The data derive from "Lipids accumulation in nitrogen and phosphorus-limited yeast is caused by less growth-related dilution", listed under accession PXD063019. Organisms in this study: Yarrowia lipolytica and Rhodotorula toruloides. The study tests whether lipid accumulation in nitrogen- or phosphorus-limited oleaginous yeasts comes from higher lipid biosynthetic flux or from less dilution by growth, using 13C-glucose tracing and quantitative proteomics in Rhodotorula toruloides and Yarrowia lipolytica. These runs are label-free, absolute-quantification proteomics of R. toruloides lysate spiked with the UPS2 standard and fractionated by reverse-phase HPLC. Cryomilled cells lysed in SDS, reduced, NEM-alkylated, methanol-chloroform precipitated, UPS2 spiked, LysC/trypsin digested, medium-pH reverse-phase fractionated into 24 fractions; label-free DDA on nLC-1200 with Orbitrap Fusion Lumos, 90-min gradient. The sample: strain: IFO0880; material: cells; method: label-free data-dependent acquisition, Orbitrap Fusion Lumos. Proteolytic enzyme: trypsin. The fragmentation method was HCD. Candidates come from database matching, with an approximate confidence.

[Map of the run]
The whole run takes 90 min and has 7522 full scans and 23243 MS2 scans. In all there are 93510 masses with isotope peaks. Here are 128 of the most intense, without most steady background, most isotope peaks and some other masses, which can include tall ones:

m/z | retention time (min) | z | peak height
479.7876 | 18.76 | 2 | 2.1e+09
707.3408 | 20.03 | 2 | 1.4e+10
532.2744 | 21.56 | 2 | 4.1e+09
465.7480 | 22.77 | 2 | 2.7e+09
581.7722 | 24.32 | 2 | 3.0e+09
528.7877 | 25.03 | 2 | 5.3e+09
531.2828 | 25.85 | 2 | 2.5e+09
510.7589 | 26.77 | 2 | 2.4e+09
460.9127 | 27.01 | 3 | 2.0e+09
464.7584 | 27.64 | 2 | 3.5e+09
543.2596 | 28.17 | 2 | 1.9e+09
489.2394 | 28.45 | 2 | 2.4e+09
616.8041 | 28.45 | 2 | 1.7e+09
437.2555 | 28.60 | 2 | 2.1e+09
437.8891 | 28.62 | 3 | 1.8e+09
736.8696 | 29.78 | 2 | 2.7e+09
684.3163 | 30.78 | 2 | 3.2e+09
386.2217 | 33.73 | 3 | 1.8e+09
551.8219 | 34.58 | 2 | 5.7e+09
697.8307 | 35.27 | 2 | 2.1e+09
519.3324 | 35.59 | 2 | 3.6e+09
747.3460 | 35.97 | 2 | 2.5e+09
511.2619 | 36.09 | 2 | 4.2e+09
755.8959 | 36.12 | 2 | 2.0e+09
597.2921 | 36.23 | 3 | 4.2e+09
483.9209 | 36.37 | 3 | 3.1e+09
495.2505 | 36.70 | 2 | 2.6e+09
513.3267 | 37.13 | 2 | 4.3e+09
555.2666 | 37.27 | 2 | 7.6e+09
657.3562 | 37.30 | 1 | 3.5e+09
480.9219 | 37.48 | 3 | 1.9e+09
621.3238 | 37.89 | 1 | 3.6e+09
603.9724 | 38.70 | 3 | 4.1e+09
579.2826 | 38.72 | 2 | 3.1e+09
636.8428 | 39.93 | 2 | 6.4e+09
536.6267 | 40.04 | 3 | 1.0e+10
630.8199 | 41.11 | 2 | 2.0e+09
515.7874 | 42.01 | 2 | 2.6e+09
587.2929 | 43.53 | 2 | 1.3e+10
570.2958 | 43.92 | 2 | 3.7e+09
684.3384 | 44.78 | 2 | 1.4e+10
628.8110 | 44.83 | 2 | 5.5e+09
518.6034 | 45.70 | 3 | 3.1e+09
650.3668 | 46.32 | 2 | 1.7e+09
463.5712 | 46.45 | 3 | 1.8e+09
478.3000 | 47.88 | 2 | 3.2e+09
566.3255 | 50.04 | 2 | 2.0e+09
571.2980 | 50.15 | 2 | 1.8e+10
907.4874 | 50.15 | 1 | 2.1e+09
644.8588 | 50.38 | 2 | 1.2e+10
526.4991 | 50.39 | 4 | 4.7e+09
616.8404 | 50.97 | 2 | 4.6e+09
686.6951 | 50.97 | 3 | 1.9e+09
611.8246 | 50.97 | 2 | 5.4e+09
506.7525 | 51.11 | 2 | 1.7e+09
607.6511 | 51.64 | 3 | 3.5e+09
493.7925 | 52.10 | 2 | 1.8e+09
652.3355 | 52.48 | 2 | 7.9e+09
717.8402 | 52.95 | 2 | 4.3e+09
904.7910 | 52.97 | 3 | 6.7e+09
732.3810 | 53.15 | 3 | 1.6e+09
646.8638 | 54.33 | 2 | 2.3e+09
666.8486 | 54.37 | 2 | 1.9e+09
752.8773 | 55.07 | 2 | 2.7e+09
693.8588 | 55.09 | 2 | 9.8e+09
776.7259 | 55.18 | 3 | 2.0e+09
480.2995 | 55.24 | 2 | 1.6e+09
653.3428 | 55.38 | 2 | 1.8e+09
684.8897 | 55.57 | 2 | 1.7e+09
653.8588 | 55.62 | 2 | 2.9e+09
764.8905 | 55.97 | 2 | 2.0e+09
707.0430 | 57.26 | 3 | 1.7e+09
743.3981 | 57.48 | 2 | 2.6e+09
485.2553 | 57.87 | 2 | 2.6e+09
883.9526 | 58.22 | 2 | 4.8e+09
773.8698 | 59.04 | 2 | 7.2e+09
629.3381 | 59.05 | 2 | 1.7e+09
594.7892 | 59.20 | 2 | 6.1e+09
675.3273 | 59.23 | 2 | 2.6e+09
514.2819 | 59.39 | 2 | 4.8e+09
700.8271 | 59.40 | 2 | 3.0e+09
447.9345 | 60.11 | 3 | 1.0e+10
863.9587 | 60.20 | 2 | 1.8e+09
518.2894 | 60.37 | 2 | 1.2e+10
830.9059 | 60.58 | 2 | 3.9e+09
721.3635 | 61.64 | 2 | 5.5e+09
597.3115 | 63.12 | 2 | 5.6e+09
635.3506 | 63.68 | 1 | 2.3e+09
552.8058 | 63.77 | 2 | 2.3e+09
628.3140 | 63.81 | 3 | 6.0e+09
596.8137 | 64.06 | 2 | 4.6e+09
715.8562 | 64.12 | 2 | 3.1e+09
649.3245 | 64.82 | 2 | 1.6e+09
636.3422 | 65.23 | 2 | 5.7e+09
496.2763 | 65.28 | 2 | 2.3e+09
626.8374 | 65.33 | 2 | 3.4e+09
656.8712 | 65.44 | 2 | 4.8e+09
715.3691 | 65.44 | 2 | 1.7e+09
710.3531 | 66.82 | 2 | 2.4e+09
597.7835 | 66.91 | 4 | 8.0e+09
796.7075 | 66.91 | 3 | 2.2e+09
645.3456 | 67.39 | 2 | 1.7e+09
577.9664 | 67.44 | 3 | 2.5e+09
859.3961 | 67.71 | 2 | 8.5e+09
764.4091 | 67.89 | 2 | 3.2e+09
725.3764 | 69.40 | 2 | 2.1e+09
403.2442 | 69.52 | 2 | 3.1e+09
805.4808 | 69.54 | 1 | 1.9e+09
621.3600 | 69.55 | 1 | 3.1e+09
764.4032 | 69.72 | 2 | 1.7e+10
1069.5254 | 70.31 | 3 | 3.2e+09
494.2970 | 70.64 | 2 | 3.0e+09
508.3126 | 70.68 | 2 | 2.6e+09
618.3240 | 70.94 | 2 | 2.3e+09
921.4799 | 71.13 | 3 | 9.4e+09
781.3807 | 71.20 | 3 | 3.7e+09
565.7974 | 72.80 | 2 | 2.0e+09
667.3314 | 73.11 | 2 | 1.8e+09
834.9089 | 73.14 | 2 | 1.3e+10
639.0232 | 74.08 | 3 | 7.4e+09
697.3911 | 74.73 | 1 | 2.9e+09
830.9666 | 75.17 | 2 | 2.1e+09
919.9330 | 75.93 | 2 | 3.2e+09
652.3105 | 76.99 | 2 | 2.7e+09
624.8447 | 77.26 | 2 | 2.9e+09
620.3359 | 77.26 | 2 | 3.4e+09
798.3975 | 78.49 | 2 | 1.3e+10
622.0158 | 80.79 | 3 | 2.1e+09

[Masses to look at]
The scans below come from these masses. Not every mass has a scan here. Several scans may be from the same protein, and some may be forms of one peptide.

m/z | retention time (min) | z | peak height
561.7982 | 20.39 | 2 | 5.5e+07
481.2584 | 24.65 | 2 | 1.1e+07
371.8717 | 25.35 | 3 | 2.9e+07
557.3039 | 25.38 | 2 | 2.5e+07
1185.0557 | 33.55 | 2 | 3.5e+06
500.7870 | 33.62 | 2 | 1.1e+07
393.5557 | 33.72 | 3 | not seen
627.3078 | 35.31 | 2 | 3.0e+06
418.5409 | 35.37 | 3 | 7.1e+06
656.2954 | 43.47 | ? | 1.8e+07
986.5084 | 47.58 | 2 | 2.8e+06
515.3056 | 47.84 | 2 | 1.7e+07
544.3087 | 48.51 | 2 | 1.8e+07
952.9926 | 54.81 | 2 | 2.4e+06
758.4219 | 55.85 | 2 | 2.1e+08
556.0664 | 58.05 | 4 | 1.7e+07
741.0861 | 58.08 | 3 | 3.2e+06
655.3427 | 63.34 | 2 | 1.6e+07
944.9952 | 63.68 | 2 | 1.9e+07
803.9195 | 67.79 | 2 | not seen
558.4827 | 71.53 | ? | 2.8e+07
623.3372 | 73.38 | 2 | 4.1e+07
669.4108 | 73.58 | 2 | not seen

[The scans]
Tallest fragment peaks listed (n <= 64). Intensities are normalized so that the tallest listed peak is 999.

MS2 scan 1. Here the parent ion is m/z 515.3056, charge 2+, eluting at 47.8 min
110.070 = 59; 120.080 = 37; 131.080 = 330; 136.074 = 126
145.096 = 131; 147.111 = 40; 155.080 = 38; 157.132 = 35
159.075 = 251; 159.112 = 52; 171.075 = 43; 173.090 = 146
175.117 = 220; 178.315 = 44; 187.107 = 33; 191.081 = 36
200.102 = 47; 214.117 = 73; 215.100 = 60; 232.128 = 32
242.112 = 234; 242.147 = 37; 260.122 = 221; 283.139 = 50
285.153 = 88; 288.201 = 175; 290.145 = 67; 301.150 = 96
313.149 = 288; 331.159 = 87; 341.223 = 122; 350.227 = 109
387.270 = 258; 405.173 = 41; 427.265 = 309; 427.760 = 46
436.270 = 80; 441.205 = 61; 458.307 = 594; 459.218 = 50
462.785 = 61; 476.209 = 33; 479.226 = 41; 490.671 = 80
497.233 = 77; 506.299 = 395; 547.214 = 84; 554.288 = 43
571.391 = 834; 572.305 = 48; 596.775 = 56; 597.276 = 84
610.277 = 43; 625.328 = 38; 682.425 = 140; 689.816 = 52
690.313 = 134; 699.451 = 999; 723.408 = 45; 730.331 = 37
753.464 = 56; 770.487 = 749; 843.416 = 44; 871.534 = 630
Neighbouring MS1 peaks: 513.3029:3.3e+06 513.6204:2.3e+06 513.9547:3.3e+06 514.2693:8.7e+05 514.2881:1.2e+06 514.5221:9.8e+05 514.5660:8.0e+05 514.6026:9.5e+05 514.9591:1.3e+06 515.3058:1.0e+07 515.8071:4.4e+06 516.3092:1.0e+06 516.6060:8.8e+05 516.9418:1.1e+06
Peak identities: 175.117 (y1+) | 288.201 (y2+) | 387.270 (y3+) | 458.307 (y4+) | 571.391 (y5+) | 699.451 (y6+) | 350.227 (y6++) | 770.487 (y7+) | 871.534 (y8+) | 436.270 (y8++) | 159.075 (b2+) | 260.122 (b3+) | 331.159 (b4+) | 459.218 (b5+) | 572.305 (b6+) | 682.425 (y6-NH3+) | 753.464 (y7-NH3+) | 427.265 (y8-H2O++) | 427.760 (y8-NH3++) | 462.785 (y9-H2O++) | 242.112 (b3-H2O+) | 313.149 (b4-H2O+) | 441.205 (b5-H2O+) | 554.288 (b6-H2O+) | 625.328 (b7-H2O+) | 131.080 (a2+) | 232.128 (a3+) | 506.299 (p-H2O++) | 145.096 (int AT-CO) | 155.080 (int AT-H2O) | 173.090 (int AT) | 200.102 (int AQ) | 242.147 (int QL) | 283.139 (int TAQ-H2O) | 301.150 (int TAQ)
ID: SATAQLAVLR
Est. probability: 0.99
From: Sperm nuclear basic protein PL-I isoform plia (AAT19DRAFT_13284, A0A2T0AE39)

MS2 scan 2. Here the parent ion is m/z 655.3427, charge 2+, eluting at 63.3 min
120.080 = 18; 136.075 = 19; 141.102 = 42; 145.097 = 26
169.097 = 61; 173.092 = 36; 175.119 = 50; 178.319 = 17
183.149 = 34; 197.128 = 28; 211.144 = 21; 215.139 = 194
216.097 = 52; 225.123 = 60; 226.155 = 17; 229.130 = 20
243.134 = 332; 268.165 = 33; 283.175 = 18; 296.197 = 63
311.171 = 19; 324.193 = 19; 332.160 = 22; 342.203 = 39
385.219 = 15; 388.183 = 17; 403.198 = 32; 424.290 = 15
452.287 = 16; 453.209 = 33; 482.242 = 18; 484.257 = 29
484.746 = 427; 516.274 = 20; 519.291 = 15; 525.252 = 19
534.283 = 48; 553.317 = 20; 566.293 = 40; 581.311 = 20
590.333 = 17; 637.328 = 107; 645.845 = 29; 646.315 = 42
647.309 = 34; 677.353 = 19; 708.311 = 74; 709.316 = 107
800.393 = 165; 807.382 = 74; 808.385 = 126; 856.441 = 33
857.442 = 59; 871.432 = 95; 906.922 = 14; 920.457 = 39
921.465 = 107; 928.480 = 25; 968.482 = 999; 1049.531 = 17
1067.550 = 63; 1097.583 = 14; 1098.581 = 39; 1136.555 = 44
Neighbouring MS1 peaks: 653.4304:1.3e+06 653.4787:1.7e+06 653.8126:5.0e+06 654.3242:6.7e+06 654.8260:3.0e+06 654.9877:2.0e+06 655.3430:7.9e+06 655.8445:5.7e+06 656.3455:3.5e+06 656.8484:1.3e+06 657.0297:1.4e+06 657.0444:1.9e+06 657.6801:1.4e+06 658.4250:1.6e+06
Peak identities: 175.119 (y1+) | 453.209 (y3+) | 566.293 (y4+) | 637.328 (y5+) | 800.393 (y6+) | 871.432 (y7+) | 968.482 (y8+) | 484.746 (y8++) | 1067.550 (y9+) | 534.283 (y9++) | 243.134 (b2+) | 342.203 (b3+) | 225.123 (b2-H2O+) | 324.193 (b3-H2O+) | 215.139 (a2+) | 141.102 (int PA-CO) | 169.097 (int PA) | 197.128 (int VP) | 268.165 (int VPA) | 332.160 (int PAY) | 403.198 (int PAYA) | 136.075 (immonium Y)
ID: ELVPAYALYDR
Est. probability: 0.99
From: Protein HIR (FGENESH: predicted gene_6.533, A0A0K3CGS3)

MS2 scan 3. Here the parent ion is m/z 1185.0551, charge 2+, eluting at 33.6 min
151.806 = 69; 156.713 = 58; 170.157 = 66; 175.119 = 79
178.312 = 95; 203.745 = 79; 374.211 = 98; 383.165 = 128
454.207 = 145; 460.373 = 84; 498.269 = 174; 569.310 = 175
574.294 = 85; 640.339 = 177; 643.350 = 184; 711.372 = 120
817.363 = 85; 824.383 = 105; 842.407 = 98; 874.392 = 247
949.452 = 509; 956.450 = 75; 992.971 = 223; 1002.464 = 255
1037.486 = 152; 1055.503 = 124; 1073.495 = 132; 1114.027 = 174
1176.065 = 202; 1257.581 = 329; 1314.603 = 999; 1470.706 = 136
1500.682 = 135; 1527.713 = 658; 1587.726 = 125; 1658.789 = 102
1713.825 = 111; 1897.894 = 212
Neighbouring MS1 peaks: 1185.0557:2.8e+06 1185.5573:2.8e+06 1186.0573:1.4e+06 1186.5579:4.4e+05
Peak identities: 175.119 (y1+) | 374.211 (y3+) | 574.294 (y5+) | 874.392 (y9+) | 1002.464 (y11+) | 1073.495 (y12+) | 1257.581 (y14+) | 1314.603 (y15+) | 1470.706 (y17+) | 1527.713 (y18+) | 1713.825 (y20+) | 1897.894 (y22+) | 949.452 (y22++) | 992.971 (y23++) | 1114.027 (y27++) | 842.407 (b11+) | 956.450 (b13+) | 1055.503 (b14+) | 454.207 (b7-H2O+) | 824.383 (b11-H2O+) | 1037.486 (b14-H2O+) | 1176.065 (p-H2O++)
ID: AAGGGASPSSVGGVGPSAGAGGGEEAAQR
Est. probability: 0.99
From: BY PROTMAP: gi|472588478|gb|EMS25950.1| programmed cell death protein 5 [Rhodosporidium toruloides NP11] gi|647396270|emb|CDR38294.1| RHTO0S03e07800g1_1 [Rhodosporidium toruloides] (FGENESH: predicted gene_1.546, A0A0K3C860)

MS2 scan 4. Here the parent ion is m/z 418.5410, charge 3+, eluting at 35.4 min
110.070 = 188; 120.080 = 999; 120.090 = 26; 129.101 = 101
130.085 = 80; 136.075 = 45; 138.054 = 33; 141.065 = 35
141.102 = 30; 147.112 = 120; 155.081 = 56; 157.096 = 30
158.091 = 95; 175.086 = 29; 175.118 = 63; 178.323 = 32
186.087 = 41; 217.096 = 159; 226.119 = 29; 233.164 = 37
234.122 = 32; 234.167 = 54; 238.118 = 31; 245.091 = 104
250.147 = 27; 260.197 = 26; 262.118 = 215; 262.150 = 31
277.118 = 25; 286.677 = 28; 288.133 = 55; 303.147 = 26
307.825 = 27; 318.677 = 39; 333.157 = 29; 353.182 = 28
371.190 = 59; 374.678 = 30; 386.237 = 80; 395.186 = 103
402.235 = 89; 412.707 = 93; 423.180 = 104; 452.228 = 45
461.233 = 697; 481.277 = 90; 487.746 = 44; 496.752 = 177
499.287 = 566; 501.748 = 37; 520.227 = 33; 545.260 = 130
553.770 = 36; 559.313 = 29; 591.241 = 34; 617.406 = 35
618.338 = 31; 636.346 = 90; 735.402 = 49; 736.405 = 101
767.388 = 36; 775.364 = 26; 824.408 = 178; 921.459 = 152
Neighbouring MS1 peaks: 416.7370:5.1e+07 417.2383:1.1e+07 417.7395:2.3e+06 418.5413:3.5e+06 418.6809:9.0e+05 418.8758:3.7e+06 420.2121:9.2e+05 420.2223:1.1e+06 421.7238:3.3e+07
Peak identities: 147.112 (y1+) | 402.235 (y4+) | 499.287 (y5+) | 250.147 (y5++) | 636.346 (y6+) | 318.677 (y6++) | 767.388 (y7+) | 824.408 (y8+) | 412.707 (y8++) | 921.459 (y9+) | 461.233 (y9++) | 307.825 (y9+++) | 496.752 (y10++) | 553.770 (y11++) | 262.118 (b2+) | 333.157 (b3+) | 129.101 (y1-H2O+) | 130.085 (y1-NH3+) | 481.277 (y5-H2O+) | 618.338 (y6-H2O+) | 452.228 (y9-H2O++) | 487.746 (y10-H2O++) | 245.091 (b2-NH3+) | 234.122 (a2+) | 155.081 (int PG) | 158.091 (int NA-CO) | 186.087 (int NA) | 226.119 (int APG) | 353.182 (int PPGT) | 423.180 (int PGMH) | 110.070 (immonium H) | 120.080 (immonium F)
ID: FNAPGMHPPGTK
Est. probability: 0.99
From: BY PROTMAP: gi|472582361|gb|EMS20053.1| CCCH zinc finger DNA binding protein [Rhodosporidium toruloides NP11] gi|647400265|emb|CDR45576.1| RHTO0S11e02146g1_1 [Rhodosporidium toruloides] (FGENESH: predicted gene_3.77, A0A0K3CB51)

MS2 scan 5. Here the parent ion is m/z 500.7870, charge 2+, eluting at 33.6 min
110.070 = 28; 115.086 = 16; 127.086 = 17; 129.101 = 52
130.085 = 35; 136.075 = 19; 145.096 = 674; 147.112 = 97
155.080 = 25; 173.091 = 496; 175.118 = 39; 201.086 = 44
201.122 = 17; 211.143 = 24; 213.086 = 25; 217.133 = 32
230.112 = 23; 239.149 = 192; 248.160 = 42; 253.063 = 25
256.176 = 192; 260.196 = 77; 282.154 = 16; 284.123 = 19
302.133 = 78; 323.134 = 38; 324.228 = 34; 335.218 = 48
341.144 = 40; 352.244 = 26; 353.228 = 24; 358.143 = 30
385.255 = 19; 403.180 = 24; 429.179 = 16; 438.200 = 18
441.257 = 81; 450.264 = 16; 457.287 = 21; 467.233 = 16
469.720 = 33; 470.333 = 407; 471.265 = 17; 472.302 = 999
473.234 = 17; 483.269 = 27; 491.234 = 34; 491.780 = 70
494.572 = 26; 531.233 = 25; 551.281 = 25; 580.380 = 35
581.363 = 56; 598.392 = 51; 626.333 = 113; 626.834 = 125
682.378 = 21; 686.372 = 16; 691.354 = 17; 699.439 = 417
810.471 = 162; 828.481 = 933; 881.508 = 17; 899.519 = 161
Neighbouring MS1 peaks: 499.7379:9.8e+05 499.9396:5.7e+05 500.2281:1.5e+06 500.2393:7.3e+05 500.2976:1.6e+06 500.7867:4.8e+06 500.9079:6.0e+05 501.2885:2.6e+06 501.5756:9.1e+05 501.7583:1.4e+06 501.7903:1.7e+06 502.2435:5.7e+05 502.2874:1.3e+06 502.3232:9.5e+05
Peak identities: 147.112 (y1+) | 260.196 (y2+) | 470.333 (y4+) | 598.392 (y5+) | 699.439 (y6+) | 828.481 (y7+) | 899.519 (y8+) | 450.264 (y8++) | 173.091 (b2+) | 302.133 (b3+) | 403.180 (b4+) | 531.233 (b5+) | 129.101 (y1-H2O+) | 130.085 (y1-NH3+) | 581.363 (y5-NH3+) | 810.471 (y7-H2O+) | 881.508 (y8-H2O+) | 441.257 (y8-H2O++) | 155.080 (b2-H2O+) | 284.123 (b3-H2O+) | 145.096 (a2+) | 491.780 (p-H2O++) | 201.086 (int AE) | 211.143 (int PL) | 230.112 (int TQ) | 324.228 (int PLL)
ID: TAETQPLLK
Est. probability: 0.99
From: Integral membrane protein (AAT19DRAFT_15245, A0A2T0A6N5)

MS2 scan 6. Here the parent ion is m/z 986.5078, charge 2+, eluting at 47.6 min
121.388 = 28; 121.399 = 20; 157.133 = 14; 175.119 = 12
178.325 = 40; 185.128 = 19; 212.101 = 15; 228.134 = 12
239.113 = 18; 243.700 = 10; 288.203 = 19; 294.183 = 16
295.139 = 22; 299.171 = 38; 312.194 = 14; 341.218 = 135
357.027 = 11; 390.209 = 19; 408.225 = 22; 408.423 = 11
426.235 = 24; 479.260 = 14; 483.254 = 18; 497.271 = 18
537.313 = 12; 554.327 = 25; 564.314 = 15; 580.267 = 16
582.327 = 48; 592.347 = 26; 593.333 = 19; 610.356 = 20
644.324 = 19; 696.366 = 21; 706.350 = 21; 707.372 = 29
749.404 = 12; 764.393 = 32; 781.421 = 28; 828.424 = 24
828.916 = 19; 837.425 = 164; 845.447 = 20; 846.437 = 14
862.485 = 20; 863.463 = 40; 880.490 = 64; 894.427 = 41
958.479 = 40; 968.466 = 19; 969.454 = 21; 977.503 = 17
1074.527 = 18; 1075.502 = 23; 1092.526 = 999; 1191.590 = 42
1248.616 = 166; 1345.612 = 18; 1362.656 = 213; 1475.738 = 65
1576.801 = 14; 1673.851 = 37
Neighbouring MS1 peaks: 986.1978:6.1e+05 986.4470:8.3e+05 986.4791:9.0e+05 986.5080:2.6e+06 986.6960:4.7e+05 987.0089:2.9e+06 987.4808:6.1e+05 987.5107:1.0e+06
Peak identities: 175.119 (y1+) | 390.209 (y3+) | 706.350 (y6+) | 894.427 (y8+) | 1092.526 (y10+) | 1191.590 (y11+) | 1248.616 (y12+) | 1362.656 (y13+) | 1475.738 (y14+) | 1576.801 (y15+) | 1673.851 (y16+) | 837.425 (y16++) | 185.128 (b2+) | 299.171 (b3+) | 497.271 (b5+) | 610.356 (b6+) | 781.421 (b8+) | 880.490 (b9+) | 1075.502 (y10-NH3+) | 828.424 (y16-H2O++) | 828.916 (y16-NH3++) | 479.260 (b5-H2O+) | 592.347 (b6-H2O+) | 593.333 (b6-NH3+) | 707.372 (b7-NH3+) | 764.393 (b8-NH3+) | 862.485 (b9-H2O+) | 863.463 (b9-NH3+) | 157.133 (a2+) | 977.503 (p-H2O++) | 212.101 (int NP) | 228.134 (int LN) | 294.183 (int PTL-H2O) | 312.194 (int PTL) | 426.235 (int LNPT) | 483.254 (int PTLNG) | 582.327 (int PTLNGV)
ID: ALNPTLNGVPTSTTNTSQR
Est. probability: 0.99
From: RING-type E3 ubiquitin transferase (FGENESH: predicted gene_4.125, A0A0K3CC63)

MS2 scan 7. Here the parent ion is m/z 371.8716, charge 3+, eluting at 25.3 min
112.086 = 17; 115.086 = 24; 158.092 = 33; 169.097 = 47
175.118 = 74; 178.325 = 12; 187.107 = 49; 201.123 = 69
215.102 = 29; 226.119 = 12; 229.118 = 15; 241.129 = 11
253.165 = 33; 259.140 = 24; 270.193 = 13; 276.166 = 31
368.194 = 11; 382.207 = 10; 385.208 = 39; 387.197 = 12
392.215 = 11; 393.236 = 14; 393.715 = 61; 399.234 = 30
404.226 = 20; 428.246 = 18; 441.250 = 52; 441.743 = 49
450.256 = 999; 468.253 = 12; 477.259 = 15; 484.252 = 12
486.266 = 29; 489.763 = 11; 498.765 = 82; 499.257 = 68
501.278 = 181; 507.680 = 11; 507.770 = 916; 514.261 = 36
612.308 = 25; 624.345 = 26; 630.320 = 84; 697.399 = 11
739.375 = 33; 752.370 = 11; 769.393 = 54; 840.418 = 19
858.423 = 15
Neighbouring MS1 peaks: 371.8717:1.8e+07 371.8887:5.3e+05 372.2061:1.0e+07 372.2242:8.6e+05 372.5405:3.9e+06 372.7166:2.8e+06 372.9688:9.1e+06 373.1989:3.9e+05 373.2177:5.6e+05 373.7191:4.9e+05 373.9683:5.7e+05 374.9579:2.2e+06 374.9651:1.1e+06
Peak identities: 175.118 (y1+) | 276.166 (y2+) | 404.226 (y3+) | 501.278 (y4+) | 630.320 (y5+) | 393.715 (y6++) | 450.256 (y7++) | 507.770 (y8++) | 215.102 (b2+) | 158.092 (y1-NH3+) | 259.140 (y2-NH3+) | 387.197 (y3-NH3+) | 484.252 (y4-NH3+) | 612.308 (y5-H2O+) | 769.393 (y6-NH3+) | 441.250 (y7-H2O++) | 441.743 (y7-NH3++) | 498.765 (y8-H2O++) | 499.257 (y8-NH3++) | 187.107 (a2+) | 201.123 (int DL-CO) | 226.119 (int PQ) | 229.118 (int DL) | 270.193 (int LR) | 399.234 (int LRE) | 514.261 (int DLRE) | 112.086 (immonium R-NH3)
ID: VDLREPQTR
Est. probability: 0.99
From: Proteophosphoglycan ppg4 (FGENESH: predicted gene_7.2, A0A0K3CKM2)

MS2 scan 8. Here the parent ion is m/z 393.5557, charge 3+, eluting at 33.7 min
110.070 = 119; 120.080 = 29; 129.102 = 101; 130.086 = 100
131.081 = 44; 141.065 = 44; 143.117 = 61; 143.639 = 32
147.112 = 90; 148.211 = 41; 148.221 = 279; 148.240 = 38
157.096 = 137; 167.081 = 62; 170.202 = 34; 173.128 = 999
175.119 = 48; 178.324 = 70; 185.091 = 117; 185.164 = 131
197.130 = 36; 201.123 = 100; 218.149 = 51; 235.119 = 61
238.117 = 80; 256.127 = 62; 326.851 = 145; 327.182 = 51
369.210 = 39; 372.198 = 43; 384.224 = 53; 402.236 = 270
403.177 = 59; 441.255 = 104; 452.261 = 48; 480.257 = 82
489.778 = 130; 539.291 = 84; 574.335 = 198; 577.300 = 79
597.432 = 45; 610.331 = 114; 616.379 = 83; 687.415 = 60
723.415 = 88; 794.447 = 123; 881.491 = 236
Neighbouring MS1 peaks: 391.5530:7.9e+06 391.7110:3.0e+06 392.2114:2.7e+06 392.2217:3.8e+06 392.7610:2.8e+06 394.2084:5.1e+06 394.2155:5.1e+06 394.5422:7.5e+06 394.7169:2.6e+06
Peak identities: 147.112 (y1+) | 218.149 (y2+) | 402.236 (y4+) | 539.291 (y5+) | 610.331 (y6+) | 723.415 (y7+) | 794.447 (y8+) | 881.491 (y9+) | 489.778 (y10++) | 326.851 (y10+++) | 201.123 (b2+) | 129.102 (y1-H2O+) | 130.086 (y1-NH3+) | 384.224 (y4-H2O+) | 173.128 (a2+) | 157.096 (int PS-CO) | 167.081 (int PS-H2O) | 185.091 (int PS) | 235.119 (int HP) | 238.117 (int PSA-H2O) | 256.127 (int PSA) | 369.210 (int LPSA) | 110.070 (immonium H)
ID: SLPSALAHPSAK
Est. probability: 0.99
From: Proteophosphoglycan ppg4 (FGENESH: predicted gene_7.2, A0A0K3CKM2)

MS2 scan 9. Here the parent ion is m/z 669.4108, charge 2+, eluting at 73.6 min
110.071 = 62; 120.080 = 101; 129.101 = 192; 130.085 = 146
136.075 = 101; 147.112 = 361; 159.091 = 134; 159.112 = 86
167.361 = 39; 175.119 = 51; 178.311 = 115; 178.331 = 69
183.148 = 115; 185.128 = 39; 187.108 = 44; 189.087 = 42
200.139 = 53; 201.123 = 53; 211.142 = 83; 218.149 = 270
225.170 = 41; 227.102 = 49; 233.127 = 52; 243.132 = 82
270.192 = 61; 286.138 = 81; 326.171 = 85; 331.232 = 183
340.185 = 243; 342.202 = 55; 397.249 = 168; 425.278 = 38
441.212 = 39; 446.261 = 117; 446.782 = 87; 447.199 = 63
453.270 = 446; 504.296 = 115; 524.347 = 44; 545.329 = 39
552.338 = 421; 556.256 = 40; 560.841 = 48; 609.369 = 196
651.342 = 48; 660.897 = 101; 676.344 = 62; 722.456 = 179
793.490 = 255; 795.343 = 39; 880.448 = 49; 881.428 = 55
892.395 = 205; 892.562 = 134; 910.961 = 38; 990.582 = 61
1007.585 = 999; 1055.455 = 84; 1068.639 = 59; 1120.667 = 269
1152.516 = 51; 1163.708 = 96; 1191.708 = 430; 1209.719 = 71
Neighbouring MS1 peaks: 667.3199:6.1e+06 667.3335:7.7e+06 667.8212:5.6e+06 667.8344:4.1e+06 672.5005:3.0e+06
Peak identities: 147.112 (y1+) | 218.149 (y2+) | 331.232 (y3+) | 446.261 (y4+) | 545.329 (y5+) | 1068.639 (y10+) | 270.192 (b2+) | 609.369 (b5+) | 722.456 (b6+) | 793.490 (b7+) | 397.249 (b7++) | 892.562 (b8+) | 446.782 (b8++) | 1007.585 (b9+) | 504.296 (b9++) | 1120.667 (b10+) | 560.841 (b10++) | 1191.708 (b11+) | 129.101 (y1-H2O+) | 130.085 (y1-NH3+) | 200.139 (y2-H2O+) | 201.123 (y2-NH3+) | 1163.708 (y11-H2O+) | 660.897 (p-NH3++) | 183.148 (int LP-CO) | 185.128 (int IA) | 211.142 (int LP) | 243.132 (int LE) | 286.138 (int AVD) | 340.185 (int PLE) | 453.270 (int LPLE)
ID: RLPLEIAVDLAK
Est. probability: 0.99
From: RHTO0S17e03554g1_1 (RHTO0S_17e03554g, A0A061BMY3)

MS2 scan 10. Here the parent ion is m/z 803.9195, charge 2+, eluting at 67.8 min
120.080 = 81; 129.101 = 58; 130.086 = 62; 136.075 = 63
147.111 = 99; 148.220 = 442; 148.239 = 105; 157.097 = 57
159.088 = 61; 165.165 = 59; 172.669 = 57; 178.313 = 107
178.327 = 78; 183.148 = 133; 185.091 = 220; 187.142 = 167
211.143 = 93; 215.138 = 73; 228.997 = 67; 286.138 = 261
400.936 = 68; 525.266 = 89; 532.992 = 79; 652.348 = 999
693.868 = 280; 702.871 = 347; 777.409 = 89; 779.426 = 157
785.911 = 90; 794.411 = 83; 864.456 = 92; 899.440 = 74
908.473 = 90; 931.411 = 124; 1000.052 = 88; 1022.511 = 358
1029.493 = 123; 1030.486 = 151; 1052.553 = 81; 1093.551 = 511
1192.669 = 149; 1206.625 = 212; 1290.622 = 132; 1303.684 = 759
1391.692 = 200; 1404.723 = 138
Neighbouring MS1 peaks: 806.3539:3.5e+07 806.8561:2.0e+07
Peak identities: 147.111 (y1+) | 779.426 (y6+) | 908.473 (y7+) | 1022.511 (y8+) | 1093.551 (y9+) | 1206.625 (y10+) | 1303.684 (y11+) | 652.348 (y11++) | 1404.723 (y12+) | 702.871 (y12++) | 129.101 (y1-H2O+) | 130.086 (y1-NH3+) | 693.868 (y12-H2O++) | 185.091 (b2-H2O+) | 286.138 (b3-H2O+) | 183.148 (int PL-CO) | 211.143 (int PL) | 525.266 (int PLANE) | 136.075 (immonium Y)
ID: TTTPLANEYQDLLK
Est. probability: 0.99
From: Protein HIR (FGENESH: predicted gene_6.533, A0A0K3CGS3)

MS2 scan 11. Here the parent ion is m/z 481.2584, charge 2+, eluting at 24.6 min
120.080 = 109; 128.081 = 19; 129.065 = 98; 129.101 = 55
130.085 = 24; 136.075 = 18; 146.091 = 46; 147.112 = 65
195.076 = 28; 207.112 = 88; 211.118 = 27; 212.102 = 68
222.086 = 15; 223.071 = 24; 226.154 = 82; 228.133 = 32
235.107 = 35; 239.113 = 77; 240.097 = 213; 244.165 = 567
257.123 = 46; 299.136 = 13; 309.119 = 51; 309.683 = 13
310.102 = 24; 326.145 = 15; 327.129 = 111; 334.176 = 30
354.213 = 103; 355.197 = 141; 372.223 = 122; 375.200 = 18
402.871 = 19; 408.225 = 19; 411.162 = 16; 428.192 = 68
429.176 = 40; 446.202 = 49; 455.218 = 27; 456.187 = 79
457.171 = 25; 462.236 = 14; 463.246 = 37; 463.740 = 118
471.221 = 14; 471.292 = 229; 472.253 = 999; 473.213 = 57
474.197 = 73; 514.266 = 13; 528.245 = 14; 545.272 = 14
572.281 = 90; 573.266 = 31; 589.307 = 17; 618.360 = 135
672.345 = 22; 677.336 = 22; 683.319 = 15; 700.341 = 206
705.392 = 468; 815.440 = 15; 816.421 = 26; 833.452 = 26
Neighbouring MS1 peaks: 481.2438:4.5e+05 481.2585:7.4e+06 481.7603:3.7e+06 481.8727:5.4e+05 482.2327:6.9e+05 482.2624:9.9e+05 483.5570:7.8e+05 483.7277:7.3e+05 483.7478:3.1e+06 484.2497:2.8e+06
Peak identities: 147.112 (y1+) | 244.165 (y2+) | 372.223 (y3+) | 471.292 (y4+) | 618.360 (y5+) | 309.683 (y5++) | 705.392 (y6+) | 833.452 (y7+) | 257.123 (b2+) | 129.101 (y1-H2O+) | 130.085 (y1-NH3+) | 226.154 (y2-H2O+) | 354.213 (y3-H2O+) | 355.197 (y3-NH3+) | 815.440 (y7-H2O+) | 816.421 (y7-NH3+) | 408.225 (y7-H2O++) | 239.113 (b2-H2O+) | 240.097 (b2-NH3+) | 326.145 (b3-H2O+) | 327.129 (b3-NH3+) | 473.213 (b4-H2O+) | 474.197 (b4-NH3+) | 572.281 (b5-H2O+) | 573.266 (b5-NH3+) | 700.341 (b6-H2O+) | 472.253 (p-H2O++) | 207.112 (int SF-CO) | 228.133 (int VQ) | 235.107 (int SF) | 334.176 (int SFV) | 375.200 (int FVQ) | 462.236 (int QSFV) | 120.080 (immonium F)
ID: QQSFVQPK
Est. probability: 0.99
From: Dcp2, box A domain-domain containing protein (FGENESH: predicted gene_15.185, A0A0K3CPX9)

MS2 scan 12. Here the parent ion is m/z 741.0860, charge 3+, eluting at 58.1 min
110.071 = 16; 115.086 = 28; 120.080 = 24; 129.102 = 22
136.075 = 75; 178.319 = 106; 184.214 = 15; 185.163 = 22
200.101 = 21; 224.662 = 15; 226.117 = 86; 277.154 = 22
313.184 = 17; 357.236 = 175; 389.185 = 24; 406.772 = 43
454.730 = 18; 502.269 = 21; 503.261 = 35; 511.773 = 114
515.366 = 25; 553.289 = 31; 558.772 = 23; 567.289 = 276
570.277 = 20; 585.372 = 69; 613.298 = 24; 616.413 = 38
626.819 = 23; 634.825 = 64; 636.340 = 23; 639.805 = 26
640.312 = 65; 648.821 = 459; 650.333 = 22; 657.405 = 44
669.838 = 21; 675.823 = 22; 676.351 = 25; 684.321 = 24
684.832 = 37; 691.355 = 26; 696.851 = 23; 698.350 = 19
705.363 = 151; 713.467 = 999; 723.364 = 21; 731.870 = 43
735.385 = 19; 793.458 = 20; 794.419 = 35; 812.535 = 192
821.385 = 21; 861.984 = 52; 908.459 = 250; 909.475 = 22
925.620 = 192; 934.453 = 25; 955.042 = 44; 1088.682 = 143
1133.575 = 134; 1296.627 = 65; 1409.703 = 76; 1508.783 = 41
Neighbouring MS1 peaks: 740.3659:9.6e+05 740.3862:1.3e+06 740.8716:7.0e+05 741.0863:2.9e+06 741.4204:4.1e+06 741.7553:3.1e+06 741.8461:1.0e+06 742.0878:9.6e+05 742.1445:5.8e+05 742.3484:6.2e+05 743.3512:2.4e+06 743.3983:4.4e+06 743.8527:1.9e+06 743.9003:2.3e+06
Peak identities: 515.366 (y4+) | 616.413 (y5+) | 713.467 (y6+) | 357.236 (y6++) | 812.535 (y7+) | 406.772 (y7++) | 925.620 (y8+) | 1088.682 (y9+) | 657.405 (y11++) | 793.458 (y14++) | 861.984 (y15++) | 955.042 (y17++) | 200.101 (b3+) | 313.184 (b4+) | 636.340 (b7+) | 794.419 (b9+) | 908.459 (b10+) | 454.730 (b10++) | 503.261 (b11++) | 1133.575 (b12+) | 567.289 (b12++) | 1296.627 (b13+) | 648.821 (b13++) | 1409.703 (b14+) | 705.363 (b14++) | 1508.783 (b15+) | 129.102 (y1-H2O+) | 558.772 (b12-NH3++) | 639.805 (b13-H2O++) | 640.312 (b13-NH3++) | 696.851 (b14-NH3++) | 226.117 (int PQ) | 277.154 (int YL) | 389.185 (int PQY) | 502.269 (int PQYL) | 110.071 (immonium H) | 136.075 (immonium Y)
ID: AGALSVHGTNPQYLVPTVIRK
Est. probability: 0.99
From: Pre-mRNA-splicing factor 38 (FGENESH: predicted gene_1.685, A0A0K3C596)

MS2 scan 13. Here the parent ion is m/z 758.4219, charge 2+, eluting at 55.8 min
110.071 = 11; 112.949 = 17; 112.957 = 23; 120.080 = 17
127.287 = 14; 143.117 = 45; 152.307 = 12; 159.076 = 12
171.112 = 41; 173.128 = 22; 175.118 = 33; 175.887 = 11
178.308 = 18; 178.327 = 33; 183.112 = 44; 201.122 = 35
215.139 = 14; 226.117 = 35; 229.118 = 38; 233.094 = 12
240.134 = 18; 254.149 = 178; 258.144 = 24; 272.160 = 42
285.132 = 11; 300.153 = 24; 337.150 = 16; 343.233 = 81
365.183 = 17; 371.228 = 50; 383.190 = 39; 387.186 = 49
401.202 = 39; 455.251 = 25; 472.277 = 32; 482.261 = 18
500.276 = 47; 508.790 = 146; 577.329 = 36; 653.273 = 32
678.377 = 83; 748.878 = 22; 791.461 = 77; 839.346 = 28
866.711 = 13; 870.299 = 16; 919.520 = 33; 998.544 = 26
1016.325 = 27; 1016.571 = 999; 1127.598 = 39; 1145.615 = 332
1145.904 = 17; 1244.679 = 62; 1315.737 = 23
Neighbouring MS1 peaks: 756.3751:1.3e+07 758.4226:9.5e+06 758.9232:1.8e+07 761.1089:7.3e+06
Peak identities: no assignments
ID: unknown

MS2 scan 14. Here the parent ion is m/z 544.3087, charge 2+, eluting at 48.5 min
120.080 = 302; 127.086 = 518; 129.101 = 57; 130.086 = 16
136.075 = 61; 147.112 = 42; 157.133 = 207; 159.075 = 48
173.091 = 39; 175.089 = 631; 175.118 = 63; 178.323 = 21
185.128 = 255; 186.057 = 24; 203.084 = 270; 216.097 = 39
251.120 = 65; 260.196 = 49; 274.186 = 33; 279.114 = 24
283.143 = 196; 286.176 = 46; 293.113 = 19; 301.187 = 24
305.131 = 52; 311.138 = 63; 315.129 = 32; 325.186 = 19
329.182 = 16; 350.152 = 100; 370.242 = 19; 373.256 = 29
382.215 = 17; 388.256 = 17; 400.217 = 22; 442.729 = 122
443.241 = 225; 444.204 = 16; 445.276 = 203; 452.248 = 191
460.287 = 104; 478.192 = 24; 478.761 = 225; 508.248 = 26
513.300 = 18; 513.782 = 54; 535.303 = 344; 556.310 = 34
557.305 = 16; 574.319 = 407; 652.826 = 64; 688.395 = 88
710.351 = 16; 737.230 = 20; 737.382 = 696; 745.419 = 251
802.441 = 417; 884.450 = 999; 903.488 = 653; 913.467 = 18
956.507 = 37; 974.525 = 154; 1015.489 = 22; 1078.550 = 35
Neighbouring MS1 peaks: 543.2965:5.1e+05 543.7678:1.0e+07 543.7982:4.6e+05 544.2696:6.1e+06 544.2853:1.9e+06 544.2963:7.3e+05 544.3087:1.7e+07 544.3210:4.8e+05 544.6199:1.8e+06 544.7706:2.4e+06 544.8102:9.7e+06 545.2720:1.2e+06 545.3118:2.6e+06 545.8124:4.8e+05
Peak identities: 175.118 (y1+) | 274.186 (y2+) | 373.256 (y3+) | 460.287 (y4+) | 688.395 (y6+) | 745.419 (y7+) | 802.441 (y8+) | 903.488 (y9+) | 452.248 (y9++) | 974.525 (y10+) | 185.128 (b2+) | 286.176 (b3+) | 400.217 (b5+) | 513.300 (b6+) | 557.305 (y5-H2O+) | 443.241 (y9-H2O++) | 956.507 (y10-H2O+) | 478.761 (y10-H2O++) | 325.186 (b4-H2O+) | 157.133 (a2+) | 535.303 (p-H2O++) | 216.097 (int TGG) | 329.182 (int TGGL)
ID: LATGGLDSVVR
Est. probability: 0.99
From: Protein HIR (FGENESH: predicted gene_6.533, A0A0K3CGS3)
Probably co-isolated: AMFYEGQLK (2+), giving 147.112 (y1+) | 203.084 (b2+) | 260.196 (y2+) | 350.152 (b3+) | 388.256 (y3+) | 445.276 (y4+) | 574.319 (y5+) | 737.382 (y6+) | 884.450 (y7+) | 1015.489 (y8+)

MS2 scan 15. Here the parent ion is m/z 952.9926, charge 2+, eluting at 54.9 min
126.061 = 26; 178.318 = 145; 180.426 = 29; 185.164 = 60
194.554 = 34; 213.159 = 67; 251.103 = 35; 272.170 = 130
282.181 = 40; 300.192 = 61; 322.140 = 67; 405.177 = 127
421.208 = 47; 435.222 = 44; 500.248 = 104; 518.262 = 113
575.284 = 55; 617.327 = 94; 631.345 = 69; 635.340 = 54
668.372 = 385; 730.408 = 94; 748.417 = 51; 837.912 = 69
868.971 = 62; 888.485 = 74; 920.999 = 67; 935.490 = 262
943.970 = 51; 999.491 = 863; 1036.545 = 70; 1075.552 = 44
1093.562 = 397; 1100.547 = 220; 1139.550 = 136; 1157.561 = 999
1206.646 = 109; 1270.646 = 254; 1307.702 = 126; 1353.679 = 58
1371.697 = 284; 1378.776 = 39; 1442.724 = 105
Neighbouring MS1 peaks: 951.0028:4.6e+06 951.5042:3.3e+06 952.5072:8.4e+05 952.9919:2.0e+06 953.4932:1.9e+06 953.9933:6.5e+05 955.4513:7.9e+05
Peak identities: 272.170 (y2+) | 668.372 (y6+) | 999.491 (y9+) | 500.248 (y9++) | 1100.547 (y10+) | 1157.561 (y11+) | 1270.646 (y12+) | 1371.697 (y13+) | 1442.724 (y14+) | 213.159 (b2+) | 300.192 (b3+) | 635.340 (b6+) | 748.417 (b7+) | 935.490 (y9-CH4SO+) | 1036.545 (y10-CH4SO+) | 1093.562 (y11-CH4SO+) | 1139.550 (y11-H2O+) | 1206.646 (y12-CH4SO+) | 1307.702 (y13-CH4SO+) | 1353.679 (y13-H2O+) | 837.912 (y16-H2O++) | 282.181 (b3-H2O+) | 617.327 (b6-H2O+) | 730.408 (b7-H2O+) | 888.485 (b9-H2O+) | 185.164 (a2+) | 920.999 (p-CH4SO++) | 251.103 (int SY) | 322.140 (int SYA) | 421.208 (int VSYA)
ID: LVSYATLGTPSM[Oxidation]PPTTPR
Est. probability: 0.99
From: BY PROTMAP: gi|472582361|gb|EMS20053.1| CCCH zinc finger DNA binding protein [Rhodosporidium toruloides NP11] gi|647400265|emb|CDR45576.1| RHTO0S11e02146g1_1 [Rhodosporidium toruloides] (FGENESH: predicted gene_3.77, A0A0K3CB51)

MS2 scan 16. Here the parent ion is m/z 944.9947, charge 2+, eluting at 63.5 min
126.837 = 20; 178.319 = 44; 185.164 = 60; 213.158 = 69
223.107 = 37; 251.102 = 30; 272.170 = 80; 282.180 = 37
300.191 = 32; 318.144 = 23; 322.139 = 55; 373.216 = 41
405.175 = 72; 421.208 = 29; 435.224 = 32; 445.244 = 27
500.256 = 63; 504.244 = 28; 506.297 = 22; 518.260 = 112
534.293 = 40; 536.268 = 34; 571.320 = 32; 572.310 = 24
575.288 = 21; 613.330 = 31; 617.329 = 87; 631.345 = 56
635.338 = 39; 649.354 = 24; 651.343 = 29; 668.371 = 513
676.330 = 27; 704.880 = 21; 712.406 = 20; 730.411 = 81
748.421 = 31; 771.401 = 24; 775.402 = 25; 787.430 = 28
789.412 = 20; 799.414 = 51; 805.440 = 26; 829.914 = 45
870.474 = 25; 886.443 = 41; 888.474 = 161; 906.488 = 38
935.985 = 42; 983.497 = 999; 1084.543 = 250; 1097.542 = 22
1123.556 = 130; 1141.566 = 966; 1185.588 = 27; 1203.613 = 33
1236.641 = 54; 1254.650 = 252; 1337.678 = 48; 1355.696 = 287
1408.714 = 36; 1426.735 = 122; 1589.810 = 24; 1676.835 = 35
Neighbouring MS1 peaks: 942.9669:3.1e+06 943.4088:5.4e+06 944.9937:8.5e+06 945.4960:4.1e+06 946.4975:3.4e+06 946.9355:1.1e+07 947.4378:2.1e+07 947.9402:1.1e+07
Compared with scan 15, the neutral mass is about 16.00 Da lighter. The peaks in common include scan 15's b2+, b3+, b6+, b7+, y2+ and y6+. Shifted by that mass: scan 15's y9+ to 983.497, y10+ to 1084.543, y11+ to 1141.566, y12+ to 1254.650, y13+ to 1355.696.
Peak identities: 272.170 (y2+) | 373.216 (y3+) | 571.320 (y5+) | 668.371 (y6+) | 799.414 (y7+) | 886.443 (y8+) | 983.497 (y9+) | 1084.543 (y10+) | 1141.566 (y11+) | 1254.650 (y12+) | 1355.696 (y13+) | 1426.735 (y14+) | 1589.810 (y15+) | 1676.835 (y16+) | 213.158 (b2+) | 300.191 (b3+) | 534.293 (b5+) | 635.338 (b6+) | 748.421 (b7+) | 805.440 (b8+) | 906.488 (b9+) | 651.343 (y6-NH3+) | 1123.556 (y11-H2O+) | 1236.641 (y12-H2O+) | 1337.678 (y13-H2O+) | 1408.714 (y14-H2O+) | 829.914 (y16-H2O++) | 282.180 (b3-H2O+) | 445.244 (b4-H2O+) | 617.329 (b6-H2O+) | 730.411 (b7-H2O+) | 787.430 (b8-H2O+) | 888.474 (b9-H2O+) | 1203.613 (b12-H2O+) | 185.164 (a2+) | 506.297 (a5+) | 935.985 (p-H2O++) | 223.107 (int SY-CO) | 251.102 (int SY) | 322.139 (int SYA) | 421.208 (int VSYA)
ID: LVSYATLGTPSMPPTTPR
Est. probability: 0.99
From: BY PROTMAP: gi|472582361|gb|EMS20053.1| CCCH zinc finger DNA binding protein [Rhodosporidium toruloides NP11] gi|647400265|emb|CDR45576.1| RHTO0S11e02146g1_1 [Rhodosporidium toruloides] (FGENESH: predicted gene_3.77, A0A0K3CB51)

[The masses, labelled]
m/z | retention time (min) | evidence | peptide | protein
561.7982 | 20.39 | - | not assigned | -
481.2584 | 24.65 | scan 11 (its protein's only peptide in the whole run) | QQSFVQPK | Dcp2, box A domain-domain containing protein (A0A0K3CPX9) (rests on one peptide)
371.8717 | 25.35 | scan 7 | VDLREPQTR | Proteophosphoglycan ppg4 (A0A0K3CKM2)
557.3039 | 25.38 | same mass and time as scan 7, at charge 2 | VDLREPQTR | Proteophosphoglycan ppg4 (A0A0K3CKM2)
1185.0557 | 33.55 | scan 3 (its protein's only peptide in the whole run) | AAGGGASPSSVGGVGPSAGAGGGEEAAQR | BY PROTMAP: gi|472588478|gb|EMS25950.1| programmed cell death protein 5 [Rhodosporidium toruloides NP11] gi|647396270|emb|CDR38294.1| RHTO0S03e07800g1_1 [Rhodosporidium toruloides] (A0A0K3C860) (rests on one peptide)
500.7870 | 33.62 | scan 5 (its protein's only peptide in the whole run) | TAETQPLLK | Integral membrane protein (A0A2T0A6N5) (rests on one peptide)
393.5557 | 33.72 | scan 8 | SLPSALAHPSAK | Proteophosphoglycan ppg4 (A0A0K3CKM2)
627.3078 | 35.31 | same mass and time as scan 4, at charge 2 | FNAPGMHPPGTK | BY PROTMAP: gi|472582361|gb|EMS20053.1| CCCH zinc finger DNA binding protein [Rhodosporidium toruloides NP11] gi|647400265|emb|CDR45576.1| RHTO0S11e02146g1_1 [Rhodosporidium toruloides] (A0A0K3CB51)
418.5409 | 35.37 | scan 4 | FNAPGMHPPGTK | BY PROTMAP: gi|472582361|gb|EMS20053.1| CCCH zinc finger DNA binding protein [Rhodosporidium toruloides NP11] gi|647400265|emb|CDR45576.1| RHTO0S11e02146g1_1 [Rhodosporidium toruloides] (A0A0K3CB51)
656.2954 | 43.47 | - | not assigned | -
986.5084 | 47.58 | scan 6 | ALNPTLNGVPTSTTNTSQR | RING-type E3 ubiquitin transferase (A0A0K3CC63)
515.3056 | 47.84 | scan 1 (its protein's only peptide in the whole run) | SATAQLAVLR | Sperm nuclear basic protein PL-I isoform plia (A0A2T0AE39) (rests on one peptide)
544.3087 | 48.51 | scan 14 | LATGGLDSVVR | Protein HIR (A0A0K3CGS3)
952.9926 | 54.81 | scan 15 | LVSYATLGTPSM[Oxidation]PPTTPR | BY PROTMAP: gi|472582361|gb|EMS20053.1| CCCH zinc finger DNA binding protein [Rhodosporidium toruloides NP11] gi|647400265|emb|CDR45576.1| RHTO0S11e02146g1_1 [Rhodosporidium toruloides] (A0A0K3CB51)
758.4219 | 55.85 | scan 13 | not assigned | -
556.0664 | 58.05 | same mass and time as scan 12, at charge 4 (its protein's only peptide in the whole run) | AGALSVHGTNPQYLVPTVIRK | Pre-mRNA-splicing factor 38 (A0A0K3C596) (rests on one peptide)
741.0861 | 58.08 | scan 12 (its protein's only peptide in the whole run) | AGALSVHGTNPQYLVPTVIRK | Pre-mRNA-splicing factor 38 (A0A0K3C596) (rests on one peptide)
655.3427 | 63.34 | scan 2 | ELVPAYALYDR | Protein HIR (A0A0K3CGS3)
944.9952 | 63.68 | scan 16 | LVSYATLGTPSMPPTTPR | BY PROTMAP: gi|472582361|gb|EMS20053.1| CCCH zinc finger DNA binding protein [Rhodosporidium toruloides NP11] gi|647400265|emb|CDR45576.1| RHTO0S11e02146g1_1 [Rhodosporidium toruloides] (A0A0K3CB51)
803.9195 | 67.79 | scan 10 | TTTPLANEYQDLLK | Protein HIR (A0A0K3CGS3)
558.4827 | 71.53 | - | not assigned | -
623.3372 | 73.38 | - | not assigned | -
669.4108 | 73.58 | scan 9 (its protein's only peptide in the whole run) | RLPLEIAVDLAK | RHTO0S17e03554g1_1 (A0A061BMY3) (rests on one peptide)

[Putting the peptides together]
- Scans 2, 10 and 14: 3 peptides of Protein HIR (FGENESH: predicted gene_6.533, A0A0K3CGS3). These scans cover residues 36-46, 566-576 and 986-999 of its 1004 residues.
- Scans 4, 15 and 16: 2 peptides of BY PROTMAP: gi|472582361|gb|EMS20053.1| CCCH zinc finger DNA binding protein [Rhodosporidium toruloides NP11] gi|647400265|emb|CDR45576.1| RHTO0S11e02146g1_1 [Rhodosporidium toruloides] (FGENESH: predicted gene_3.77, A0A0K3CB51). These scans cover residues 263-280 and 432-443 of its 498 residues.
- Scans 7 and 8: 2 peptides of Proteophosphoglycan ppg4 (FGENESH: predicted gene_7.2, A0A0K3CKM2). These scans cover residues 183-191 and 454-465 of its 528 residues.